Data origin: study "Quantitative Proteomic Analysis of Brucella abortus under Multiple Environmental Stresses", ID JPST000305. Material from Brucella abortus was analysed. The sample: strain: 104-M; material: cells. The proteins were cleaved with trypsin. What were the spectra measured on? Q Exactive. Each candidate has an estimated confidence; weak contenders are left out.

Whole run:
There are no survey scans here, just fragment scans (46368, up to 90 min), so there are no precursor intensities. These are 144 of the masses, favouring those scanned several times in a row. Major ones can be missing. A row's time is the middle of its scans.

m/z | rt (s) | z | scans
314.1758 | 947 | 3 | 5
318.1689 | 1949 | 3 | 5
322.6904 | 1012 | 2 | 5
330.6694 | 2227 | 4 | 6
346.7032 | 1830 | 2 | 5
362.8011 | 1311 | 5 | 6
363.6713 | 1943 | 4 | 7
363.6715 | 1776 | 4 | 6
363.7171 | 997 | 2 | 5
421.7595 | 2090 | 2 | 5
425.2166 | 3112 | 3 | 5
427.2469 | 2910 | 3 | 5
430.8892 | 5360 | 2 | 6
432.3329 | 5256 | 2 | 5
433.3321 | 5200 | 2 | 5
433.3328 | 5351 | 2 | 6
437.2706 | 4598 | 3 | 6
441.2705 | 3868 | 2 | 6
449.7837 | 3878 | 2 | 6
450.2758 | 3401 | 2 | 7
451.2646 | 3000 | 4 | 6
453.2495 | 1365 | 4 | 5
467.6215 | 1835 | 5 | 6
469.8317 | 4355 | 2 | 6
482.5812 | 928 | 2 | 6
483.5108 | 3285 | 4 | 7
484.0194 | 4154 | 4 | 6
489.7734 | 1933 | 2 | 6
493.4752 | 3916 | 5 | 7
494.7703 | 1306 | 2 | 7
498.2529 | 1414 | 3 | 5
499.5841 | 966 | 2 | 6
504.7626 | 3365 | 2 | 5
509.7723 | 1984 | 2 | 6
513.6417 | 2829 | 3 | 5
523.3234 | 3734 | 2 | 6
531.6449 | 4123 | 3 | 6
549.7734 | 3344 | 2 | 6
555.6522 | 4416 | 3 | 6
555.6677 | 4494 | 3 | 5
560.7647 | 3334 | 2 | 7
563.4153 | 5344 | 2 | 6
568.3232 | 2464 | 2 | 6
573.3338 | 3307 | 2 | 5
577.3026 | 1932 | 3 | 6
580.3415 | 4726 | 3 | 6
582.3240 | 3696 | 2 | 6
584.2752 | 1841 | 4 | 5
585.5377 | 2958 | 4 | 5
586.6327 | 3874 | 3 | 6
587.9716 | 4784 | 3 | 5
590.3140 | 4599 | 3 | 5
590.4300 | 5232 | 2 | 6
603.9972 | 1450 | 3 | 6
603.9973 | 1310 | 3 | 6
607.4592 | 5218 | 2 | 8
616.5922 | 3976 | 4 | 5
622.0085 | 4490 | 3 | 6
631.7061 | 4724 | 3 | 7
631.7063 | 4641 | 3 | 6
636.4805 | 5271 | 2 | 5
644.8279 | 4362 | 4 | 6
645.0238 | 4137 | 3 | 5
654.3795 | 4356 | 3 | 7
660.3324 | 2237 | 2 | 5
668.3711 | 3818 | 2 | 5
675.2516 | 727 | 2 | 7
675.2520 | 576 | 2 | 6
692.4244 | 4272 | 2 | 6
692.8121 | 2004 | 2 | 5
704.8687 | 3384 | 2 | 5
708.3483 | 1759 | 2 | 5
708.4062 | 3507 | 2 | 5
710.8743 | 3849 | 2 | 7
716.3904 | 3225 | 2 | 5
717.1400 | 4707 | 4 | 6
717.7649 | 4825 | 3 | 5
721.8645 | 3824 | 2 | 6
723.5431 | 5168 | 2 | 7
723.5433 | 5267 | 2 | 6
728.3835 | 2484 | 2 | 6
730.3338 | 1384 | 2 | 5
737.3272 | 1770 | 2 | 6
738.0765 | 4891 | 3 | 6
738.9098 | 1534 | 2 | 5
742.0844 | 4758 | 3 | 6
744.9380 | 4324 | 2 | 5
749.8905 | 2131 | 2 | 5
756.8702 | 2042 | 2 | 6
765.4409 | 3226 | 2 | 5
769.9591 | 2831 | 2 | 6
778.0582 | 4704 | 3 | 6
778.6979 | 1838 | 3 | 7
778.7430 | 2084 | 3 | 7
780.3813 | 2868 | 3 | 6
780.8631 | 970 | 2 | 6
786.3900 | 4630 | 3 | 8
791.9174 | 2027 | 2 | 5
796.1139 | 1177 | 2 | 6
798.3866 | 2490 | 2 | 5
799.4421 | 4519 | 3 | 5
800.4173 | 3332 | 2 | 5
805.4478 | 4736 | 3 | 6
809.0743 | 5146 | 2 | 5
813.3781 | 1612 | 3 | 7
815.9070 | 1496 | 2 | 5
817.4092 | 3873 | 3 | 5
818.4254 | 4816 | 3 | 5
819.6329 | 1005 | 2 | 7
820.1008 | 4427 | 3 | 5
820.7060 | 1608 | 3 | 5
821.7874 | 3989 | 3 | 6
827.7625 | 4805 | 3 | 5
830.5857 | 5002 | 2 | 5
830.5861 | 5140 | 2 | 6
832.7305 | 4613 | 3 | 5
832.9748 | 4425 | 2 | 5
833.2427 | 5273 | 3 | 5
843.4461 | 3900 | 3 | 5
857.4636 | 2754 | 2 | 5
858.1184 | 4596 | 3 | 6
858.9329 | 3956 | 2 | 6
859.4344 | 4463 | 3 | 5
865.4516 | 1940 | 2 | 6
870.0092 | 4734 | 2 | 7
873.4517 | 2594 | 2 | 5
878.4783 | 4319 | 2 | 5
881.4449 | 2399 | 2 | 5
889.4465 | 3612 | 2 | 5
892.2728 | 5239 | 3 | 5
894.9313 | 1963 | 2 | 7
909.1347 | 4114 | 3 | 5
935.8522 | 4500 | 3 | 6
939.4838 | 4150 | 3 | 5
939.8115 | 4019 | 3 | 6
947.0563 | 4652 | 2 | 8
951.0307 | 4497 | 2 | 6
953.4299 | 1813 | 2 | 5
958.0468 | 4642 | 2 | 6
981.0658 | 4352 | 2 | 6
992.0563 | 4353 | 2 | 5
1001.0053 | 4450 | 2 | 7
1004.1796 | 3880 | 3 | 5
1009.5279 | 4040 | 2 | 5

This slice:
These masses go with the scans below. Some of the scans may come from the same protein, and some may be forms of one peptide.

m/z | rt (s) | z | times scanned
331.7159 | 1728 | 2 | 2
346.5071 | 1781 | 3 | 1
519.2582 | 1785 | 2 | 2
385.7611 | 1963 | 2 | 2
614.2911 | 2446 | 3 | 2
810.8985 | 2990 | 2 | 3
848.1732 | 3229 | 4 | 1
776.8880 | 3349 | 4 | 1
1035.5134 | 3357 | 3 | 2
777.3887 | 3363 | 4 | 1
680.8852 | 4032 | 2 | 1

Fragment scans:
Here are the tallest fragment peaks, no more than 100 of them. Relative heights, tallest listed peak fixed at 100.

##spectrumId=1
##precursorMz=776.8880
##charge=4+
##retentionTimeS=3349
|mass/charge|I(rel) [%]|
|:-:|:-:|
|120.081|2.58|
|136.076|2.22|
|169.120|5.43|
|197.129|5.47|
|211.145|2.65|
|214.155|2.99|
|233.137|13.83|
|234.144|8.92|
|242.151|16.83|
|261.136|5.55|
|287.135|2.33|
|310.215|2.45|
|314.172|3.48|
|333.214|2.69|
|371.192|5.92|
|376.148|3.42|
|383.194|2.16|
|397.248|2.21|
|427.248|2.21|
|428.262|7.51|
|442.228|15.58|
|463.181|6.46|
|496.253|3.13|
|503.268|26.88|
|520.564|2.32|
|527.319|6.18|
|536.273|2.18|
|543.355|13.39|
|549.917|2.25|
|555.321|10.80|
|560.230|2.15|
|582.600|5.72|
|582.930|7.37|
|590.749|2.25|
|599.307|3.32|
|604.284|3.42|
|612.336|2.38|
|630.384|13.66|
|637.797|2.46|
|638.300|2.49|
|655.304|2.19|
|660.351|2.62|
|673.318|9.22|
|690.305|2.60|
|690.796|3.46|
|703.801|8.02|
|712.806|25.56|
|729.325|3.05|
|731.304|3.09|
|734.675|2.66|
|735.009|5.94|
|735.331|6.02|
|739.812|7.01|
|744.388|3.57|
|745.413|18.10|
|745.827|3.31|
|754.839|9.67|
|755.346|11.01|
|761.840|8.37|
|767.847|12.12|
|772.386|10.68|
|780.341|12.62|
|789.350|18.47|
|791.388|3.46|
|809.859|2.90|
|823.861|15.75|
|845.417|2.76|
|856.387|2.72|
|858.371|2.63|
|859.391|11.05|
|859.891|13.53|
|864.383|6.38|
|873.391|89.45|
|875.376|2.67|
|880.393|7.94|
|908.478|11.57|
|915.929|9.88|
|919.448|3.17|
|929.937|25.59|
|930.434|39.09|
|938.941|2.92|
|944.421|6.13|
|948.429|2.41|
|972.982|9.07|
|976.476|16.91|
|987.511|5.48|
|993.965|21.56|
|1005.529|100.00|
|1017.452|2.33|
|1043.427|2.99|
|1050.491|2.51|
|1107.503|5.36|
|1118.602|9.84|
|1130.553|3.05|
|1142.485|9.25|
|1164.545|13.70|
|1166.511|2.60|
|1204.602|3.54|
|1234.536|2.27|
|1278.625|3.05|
Matched peaks: 120.081 F immonium, 136.076 Y immonium, 197.129 b2, 211.145 LP internal, 214.155 IQ-CO internal, 234.144 y2, 242.151 IQ internal, 310.215 PLV internal, 333.214 y3, 383.194 b4, 397.248 SPLV internal, 463.181 PYDS internal, 503.268 y9++, 543.355 y5, 582.600 b17+++, 582.930 b17+++ M+1, 630.384 y6, 673.318 PYDSPL internal, 729.325 b7, 745.413 y7, 745.827 b14++, 772.386 prec-H2O++++, 780.341 b15-H2O++, 789.350 b15++, 858.371 b8, 864.383 b17-H2O++, 873.391 b17++, 908.478 y8, 929.937 b18++, 930.434 b18++ M+1, 987.511 y9-H2O, 993.965 b19++, 1005.529 y9, 1118.602 y10, 1142.485 b10
Best match: VPADC(+57.02)SVEFHPHGGSPAIQLPYDSPLVSK
Confidence: very high

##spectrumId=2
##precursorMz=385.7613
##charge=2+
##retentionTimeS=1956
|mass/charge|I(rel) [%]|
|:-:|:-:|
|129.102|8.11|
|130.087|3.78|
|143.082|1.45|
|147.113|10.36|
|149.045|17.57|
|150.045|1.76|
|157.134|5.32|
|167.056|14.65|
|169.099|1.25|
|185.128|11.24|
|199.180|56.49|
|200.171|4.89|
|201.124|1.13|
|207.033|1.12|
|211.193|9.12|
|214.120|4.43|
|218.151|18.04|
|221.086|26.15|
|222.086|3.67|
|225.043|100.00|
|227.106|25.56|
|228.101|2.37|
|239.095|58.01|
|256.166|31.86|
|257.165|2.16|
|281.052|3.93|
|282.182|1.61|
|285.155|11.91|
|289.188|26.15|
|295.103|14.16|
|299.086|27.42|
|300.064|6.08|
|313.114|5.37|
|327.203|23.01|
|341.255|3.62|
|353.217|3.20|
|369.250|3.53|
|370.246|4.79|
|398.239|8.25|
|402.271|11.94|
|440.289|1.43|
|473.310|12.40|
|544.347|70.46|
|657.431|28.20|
Matched peaks: 129.102 y1-H2O, 130.087 y1-NH3, 147.113 y1, 199.180 a2, 201.124 y2-NH3, 218.151 y2, 256.166 LAA internal, 289.188 y3, 327.203 AAIA internal, 341.255 a4, 369.250 b4, 402.271 y4, 473.310 y5, 544.347 y6, 657.431 y7
Best match: ILAAIAAK
Confidence: very high

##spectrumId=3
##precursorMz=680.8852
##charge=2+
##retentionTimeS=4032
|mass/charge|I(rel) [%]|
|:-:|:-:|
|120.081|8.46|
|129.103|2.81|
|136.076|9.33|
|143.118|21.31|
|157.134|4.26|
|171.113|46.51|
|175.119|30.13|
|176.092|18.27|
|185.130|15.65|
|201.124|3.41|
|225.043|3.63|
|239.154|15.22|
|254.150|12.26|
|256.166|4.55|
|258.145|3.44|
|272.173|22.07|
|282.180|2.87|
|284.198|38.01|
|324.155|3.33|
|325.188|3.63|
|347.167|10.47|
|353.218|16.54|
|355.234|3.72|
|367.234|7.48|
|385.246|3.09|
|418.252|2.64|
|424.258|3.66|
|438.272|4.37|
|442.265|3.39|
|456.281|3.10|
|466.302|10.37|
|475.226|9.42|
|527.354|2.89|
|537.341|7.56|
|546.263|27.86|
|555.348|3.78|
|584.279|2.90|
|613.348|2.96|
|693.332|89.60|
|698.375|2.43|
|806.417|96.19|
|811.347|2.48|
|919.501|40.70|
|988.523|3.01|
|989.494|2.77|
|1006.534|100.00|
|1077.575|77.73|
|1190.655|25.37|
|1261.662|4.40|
Matched peaks: 120.081 F immonium, 143.118 a2, 157.134 AL-CO internal, 171.113 b2, 175.119 y1, 185.130 AL internal, 201.124 SL internal, 256.166 ALA internal, 284.198 b3, 347.167 y3, 355.234 b4, 385.246 LASL internal, 424.258 b5-H2O, 442.265 b5, 475.226 y4, 527.354 a6, 537.341 b6-H2O, 546.263 y5, 555.348 b6, 693.332 y6, 806.417 y7, 919.501 y8, 988.523 y9-H2O, 1006.534 y9, 1077.575 y10, 1190.655 y11
Best match: VALASLIFAQGDR
Confidence: very high

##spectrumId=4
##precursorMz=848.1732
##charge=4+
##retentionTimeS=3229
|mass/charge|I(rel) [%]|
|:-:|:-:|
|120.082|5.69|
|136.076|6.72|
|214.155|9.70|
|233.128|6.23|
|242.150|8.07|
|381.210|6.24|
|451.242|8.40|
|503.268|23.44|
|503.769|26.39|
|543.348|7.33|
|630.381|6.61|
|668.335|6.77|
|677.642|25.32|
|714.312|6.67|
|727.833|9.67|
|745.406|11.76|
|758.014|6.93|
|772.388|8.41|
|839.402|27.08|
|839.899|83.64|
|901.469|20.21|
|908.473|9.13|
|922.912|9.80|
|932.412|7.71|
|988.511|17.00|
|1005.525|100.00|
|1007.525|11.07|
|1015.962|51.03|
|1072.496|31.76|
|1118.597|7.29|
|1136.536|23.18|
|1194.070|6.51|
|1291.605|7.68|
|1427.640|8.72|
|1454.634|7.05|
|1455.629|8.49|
Relative to scan 1, the neutral mass is about 285.14 Da heavier. The peaks in common include scan 1's y5, y6, y7, y8, y9, y9++ and y10. Shifted by that mass, divided by the ion's charge: that scan's b4 to 668.335 (b6 here), b10 to 1427.640 (b12 here), b17++ to 1015.962 (b19++ here), b17+++ to 677.642 (b19+++ here), b18++ to 1072.496 (b20++ here).
Matched peaks: 120.082 F immonium, 136.076 Y immonium, 214.155 IQ-CO internal, 233.128 b4-NH3++, 242.150 IQ internal, 503.268 y9++, 503.769 y9++ M+1, 543.348 y5, 630.381 y6, 668.335 b6, 677.642 b19+++, 714.312 b12++, 745.406 y7, 758.014 b21+++, 908.473 y8, 922.912 b17-H2O++, 988.511 y9-NH3, 1005.525 y9, 1015.962 b19++, 1072.496 b20++, 1118.597 y10, 1136.536 b21++, 1427.640 b12
Best match: ERVPADC(+57.02)SVEFHPHGGSPAIQLPYDSPLVSK
Confidence: high

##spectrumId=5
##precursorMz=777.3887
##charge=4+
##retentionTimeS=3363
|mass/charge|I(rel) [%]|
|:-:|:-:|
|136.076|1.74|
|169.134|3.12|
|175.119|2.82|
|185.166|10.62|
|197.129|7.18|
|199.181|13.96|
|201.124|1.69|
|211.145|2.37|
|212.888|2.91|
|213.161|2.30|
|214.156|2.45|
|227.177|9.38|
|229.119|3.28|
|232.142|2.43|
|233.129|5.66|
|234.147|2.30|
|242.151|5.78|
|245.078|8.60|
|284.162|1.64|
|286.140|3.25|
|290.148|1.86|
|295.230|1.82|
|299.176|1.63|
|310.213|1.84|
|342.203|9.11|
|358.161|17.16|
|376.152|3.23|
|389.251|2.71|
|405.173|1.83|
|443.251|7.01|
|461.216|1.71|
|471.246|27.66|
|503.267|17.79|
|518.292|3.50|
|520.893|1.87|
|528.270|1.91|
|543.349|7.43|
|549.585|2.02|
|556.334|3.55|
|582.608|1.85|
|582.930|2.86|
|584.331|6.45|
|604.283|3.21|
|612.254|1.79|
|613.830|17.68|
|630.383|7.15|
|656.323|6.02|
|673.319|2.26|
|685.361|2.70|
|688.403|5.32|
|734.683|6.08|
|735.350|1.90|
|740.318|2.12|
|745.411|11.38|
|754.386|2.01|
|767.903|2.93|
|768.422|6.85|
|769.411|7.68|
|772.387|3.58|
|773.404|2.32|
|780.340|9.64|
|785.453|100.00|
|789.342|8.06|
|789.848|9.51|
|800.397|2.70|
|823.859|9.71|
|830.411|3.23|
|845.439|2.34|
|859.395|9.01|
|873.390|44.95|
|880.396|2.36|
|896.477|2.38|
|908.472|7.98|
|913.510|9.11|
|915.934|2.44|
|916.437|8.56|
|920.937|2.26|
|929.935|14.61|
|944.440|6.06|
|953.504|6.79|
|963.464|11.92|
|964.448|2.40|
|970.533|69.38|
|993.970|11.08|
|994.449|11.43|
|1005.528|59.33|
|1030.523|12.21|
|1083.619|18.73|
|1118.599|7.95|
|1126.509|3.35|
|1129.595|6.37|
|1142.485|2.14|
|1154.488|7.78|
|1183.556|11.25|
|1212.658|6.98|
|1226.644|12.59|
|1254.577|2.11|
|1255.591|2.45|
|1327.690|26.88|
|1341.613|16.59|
Matched peaks: 136.076 Y immonium, 169.134 a2, 197.129 b2, 234.147 y2, 310.213 PLV internal, 376.152 PYD internal, 503.267 y9++, 543.349 y5, 612.254 b6-H2O, 630.383 y6, 673.319 PYDSPL internal, 745.411 y7, 772.387 prec-H2O++++, 780.340 b15-H2O++, 789.342 b15++, 789.848 b15++ M+1, 873.390 b17++, 908.472 y8, 920.937 b18-H2O++, 929.935 b18++, 993.970 b19++, 1005.528 y9, 1118.599 y10, 1142.485 b10
Best match: VPADC(+57.02)SVEFHPHGGSPAIQLPYDSPLVSK as its M+2 isotope
Confidence: high

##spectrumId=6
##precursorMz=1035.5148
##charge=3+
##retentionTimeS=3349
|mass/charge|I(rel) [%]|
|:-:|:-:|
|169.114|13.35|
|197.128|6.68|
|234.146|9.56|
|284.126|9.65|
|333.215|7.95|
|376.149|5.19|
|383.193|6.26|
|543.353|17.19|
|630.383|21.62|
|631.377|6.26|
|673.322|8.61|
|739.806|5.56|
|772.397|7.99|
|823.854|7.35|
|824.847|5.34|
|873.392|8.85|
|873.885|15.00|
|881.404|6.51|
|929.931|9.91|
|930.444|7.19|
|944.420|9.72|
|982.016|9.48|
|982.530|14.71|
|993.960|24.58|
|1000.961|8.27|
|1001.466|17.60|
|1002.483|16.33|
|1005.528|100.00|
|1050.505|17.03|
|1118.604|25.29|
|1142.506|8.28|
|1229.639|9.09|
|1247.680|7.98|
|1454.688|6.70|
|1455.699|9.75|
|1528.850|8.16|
Same neutral mass as scan 1, at another charge and at about the same time. Shared peaks include scan 1's b18++, b19++, y2, y3, y5, y6, y9 and y10.
Matched peaks: 197.128 b2, 234.146 y2, 284.126 PAD internal, 333.215 y3, 376.149 PYD internal, 383.193 b4, 543.353 y5, 630.383 y6, 673.322 PYDSPL internal, 873.392 b17++, 929.931 b18++, 982.016 y19++, 993.960 b19++, 1002.483 y28+++, 1005.528 y9, 1050.505 b20++, 1118.604 y10, 1142.506 b10, 1229.639 y11-NH3, 1454.688 y27++
Best match: VPADC(+57.02)SVEFHPHGGSPAIQLPYDSPLVSK
Confidence: high

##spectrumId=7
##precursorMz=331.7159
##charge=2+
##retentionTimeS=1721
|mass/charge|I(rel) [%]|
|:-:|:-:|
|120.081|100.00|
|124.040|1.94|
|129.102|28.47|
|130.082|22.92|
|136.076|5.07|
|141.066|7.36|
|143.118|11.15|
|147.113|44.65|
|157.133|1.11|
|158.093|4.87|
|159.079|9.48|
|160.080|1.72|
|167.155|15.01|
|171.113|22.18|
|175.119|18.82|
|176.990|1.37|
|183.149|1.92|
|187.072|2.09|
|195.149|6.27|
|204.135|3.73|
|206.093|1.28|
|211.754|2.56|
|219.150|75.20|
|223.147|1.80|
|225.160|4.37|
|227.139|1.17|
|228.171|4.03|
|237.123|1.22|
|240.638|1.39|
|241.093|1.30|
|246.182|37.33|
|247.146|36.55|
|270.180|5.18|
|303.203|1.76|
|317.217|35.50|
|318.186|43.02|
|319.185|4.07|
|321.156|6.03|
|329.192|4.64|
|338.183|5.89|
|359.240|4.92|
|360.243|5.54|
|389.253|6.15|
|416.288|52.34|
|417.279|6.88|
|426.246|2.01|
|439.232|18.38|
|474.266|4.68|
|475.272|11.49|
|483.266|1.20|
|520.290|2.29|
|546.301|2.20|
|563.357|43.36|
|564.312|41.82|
Matched peaks: no ion series assigned
Best match: no peptide assigned

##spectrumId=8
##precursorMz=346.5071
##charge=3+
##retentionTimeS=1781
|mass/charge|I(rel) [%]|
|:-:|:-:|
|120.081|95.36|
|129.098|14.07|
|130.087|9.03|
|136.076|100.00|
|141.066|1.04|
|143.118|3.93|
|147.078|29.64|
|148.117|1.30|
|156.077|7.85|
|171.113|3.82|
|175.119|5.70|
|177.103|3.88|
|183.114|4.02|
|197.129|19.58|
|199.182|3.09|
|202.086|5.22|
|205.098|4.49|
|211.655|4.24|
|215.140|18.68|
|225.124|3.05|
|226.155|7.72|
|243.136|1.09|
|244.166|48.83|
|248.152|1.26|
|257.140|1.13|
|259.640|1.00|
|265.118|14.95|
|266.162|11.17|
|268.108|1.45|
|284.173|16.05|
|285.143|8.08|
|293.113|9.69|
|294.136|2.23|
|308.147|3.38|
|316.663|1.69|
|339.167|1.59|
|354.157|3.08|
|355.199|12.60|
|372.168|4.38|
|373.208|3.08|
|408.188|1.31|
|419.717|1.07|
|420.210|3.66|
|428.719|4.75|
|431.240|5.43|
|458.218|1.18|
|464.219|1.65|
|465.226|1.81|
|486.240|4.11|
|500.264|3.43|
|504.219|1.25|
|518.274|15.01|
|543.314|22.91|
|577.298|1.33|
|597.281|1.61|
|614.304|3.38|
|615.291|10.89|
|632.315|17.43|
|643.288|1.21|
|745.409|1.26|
Matched peaks: 120.081 F immonium, 130.087 y1-NH3, 136.076 Y immonium, 215.140 EL-CO internal, 225.124 EL-H2O internal, 243.136 EL internal, 259.640 y4++, 265.118 a2, 266.162 y2-H2O, 284.173 y2, 293.113 b2, 308.147 y5-NH3++, 316.663 y5++, 354.157 SFH-H2O internal, 372.168 SFH internal, 373.208 y6++, 428.719 y7-H2O++, 431.240 y3, 500.264 y4-H2O, 518.274 y4, 614.304 y5-H2O, 615.291 y5-NH3, 632.315 y5, 745.409 y6
Best match: YELNSFHK
Confidence: very high

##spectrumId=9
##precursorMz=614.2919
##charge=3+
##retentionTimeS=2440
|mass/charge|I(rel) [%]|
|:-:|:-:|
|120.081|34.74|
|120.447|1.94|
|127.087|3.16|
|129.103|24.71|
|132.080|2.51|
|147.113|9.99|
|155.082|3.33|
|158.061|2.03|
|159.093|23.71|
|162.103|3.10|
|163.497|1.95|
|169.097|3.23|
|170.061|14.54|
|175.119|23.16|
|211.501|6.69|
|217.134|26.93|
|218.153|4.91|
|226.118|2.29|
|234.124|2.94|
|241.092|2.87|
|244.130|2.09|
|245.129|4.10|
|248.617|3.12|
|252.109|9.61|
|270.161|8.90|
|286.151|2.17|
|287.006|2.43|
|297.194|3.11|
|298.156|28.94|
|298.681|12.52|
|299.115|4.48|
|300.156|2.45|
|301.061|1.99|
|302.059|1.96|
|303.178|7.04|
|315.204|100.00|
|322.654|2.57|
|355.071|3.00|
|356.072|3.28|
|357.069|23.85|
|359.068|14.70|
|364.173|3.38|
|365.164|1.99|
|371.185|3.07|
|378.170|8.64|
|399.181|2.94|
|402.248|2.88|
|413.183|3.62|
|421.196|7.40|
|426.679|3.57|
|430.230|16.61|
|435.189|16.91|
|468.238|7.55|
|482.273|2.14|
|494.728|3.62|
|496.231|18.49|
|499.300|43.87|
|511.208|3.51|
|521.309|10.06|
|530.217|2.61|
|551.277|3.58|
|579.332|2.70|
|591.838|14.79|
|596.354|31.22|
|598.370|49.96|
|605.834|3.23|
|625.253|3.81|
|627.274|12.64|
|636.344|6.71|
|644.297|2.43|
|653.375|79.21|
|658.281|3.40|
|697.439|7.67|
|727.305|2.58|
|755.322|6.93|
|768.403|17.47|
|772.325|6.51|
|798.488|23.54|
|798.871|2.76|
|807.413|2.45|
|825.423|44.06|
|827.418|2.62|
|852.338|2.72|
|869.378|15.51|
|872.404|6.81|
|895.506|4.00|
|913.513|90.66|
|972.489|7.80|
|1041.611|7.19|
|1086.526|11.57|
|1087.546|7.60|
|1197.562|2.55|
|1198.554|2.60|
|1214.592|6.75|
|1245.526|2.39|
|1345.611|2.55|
Matched peaks: no ion series assigned
Best match: no confident match

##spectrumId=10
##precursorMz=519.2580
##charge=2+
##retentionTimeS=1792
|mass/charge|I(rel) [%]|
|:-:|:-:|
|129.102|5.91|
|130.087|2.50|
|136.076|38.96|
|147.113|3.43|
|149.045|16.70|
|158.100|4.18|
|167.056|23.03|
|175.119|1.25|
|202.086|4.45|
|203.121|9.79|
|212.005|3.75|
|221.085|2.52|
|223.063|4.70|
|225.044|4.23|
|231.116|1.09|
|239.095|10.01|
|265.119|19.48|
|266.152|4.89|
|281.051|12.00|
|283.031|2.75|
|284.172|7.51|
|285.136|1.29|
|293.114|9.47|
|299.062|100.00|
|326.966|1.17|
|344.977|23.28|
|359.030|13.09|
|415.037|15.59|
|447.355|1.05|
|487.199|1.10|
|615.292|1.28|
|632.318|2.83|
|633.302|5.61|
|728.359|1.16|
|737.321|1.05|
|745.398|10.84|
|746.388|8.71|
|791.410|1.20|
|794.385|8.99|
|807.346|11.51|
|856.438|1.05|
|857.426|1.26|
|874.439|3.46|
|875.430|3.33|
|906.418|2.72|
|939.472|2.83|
Same neutral mass as scan 8, in a different charge state and at about the same time. The peaks in common include scan 8's b2, y2, y5 and y6.
Matched peaks: 129.102 y1-H2O, 130.087 y1-NH3, 136.076 Y immonium, 147.113 y1, 265.119 a2, 284.172 y2, 293.114 b2, 615.292 y5-NH3, 632.318 y5, 737.321 b6-NH3, 745.398 y6, 856.438 y7-H2O, 857.426 y7-NH3, 874.439 y7
Best match: YELNSFHK
Confidence: very high

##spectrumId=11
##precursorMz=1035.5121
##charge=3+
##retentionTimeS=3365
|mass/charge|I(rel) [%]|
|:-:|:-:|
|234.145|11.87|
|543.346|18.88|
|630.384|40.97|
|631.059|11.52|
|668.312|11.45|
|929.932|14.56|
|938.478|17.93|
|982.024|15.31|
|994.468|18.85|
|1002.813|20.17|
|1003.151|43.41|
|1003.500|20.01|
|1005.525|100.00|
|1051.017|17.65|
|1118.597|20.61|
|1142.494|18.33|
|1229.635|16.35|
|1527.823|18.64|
The same precursor as scan 6 and at about the same time. Shared peaks include scan 6's b10, b18++, y2, y5, y6, y9, y10 and y19++.
Matched peaks: 234.145 y2, 543.346 y5, 630.384 y6, 929.932 b18++, 982.024 y19++, 1005.525 y9, 1118.597 y10, 1142.494 b10, 1229.635 y11-NH3, 1527.823 y14
Best match: VPADC(+57.02)SVEFHPHGGSPAIQLPYDSPLVSK
Confidence: high

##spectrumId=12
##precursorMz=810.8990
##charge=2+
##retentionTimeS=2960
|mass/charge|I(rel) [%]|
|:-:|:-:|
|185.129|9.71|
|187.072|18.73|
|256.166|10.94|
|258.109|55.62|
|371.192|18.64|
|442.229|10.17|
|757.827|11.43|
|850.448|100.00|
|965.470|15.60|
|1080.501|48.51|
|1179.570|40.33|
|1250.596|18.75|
Matched peaks: 185.129 AL internal, 187.072 b2, 256.166 AAL internal, 258.109 b3, 371.192 b4, 442.229 b5, 850.448 y8, 965.470 y9, 1080.501 y10, 1179.570 y11, 1250.596 y12
Best match: DAALAVDDPASAYVSR
Confidence: high

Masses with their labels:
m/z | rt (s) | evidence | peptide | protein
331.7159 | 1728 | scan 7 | unassigned | -
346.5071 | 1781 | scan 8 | YELNSFHK | Peptidase, M20/M25/M40 family (Q57FQ0)
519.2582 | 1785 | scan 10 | YELNSFHK | Peptidase, M20/M25/M40 family (Q57FQ0)
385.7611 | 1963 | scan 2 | ILAAIAAK | Peptidase, M20/M25/M40 family (Q57FQ0)
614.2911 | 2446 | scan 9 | unassigned | -
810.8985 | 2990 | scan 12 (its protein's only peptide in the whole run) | DAALAVDDPASAYVSR | tlyA (rests on one peptide)
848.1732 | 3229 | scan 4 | ERVPADC(+57.02)SVEFHPHGGSPAIQLPYDSPLVSK | Peptidase, M20/M25/M40 family (Q57FQ0)
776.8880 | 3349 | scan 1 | VPADC(+57.02)SVEFHPHGGSPAIQLPYDSPLVSK | Peptidase, M20/M25/M40 family (Q57FQ0)
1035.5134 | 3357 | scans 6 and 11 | VPADC(+57.02)SVEFHPHGGSPAIQLPYDSPLVSK | Peptidase, M20/M25/M40 family (Q57FQ0)
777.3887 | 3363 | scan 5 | VPADC(+57.02)SVEFHPHGGSPAIQLPYDSPLVSK as its M+2 isotope | Peptidase, M20/M25/M40 family (Q57FQ0)
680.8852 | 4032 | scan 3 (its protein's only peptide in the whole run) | VALASLIFAQGDR | fur (rests on one peptide)

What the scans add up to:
- Scans 1, 2, 4, 5, 6, 8, 10 and 11: 4 peptides of Peptidase, M20/M25/M40 family (BruAb1_0118, Q57FQ0). These scans cover residues 362-392, 447-454 and 462-469 of its 471 residues.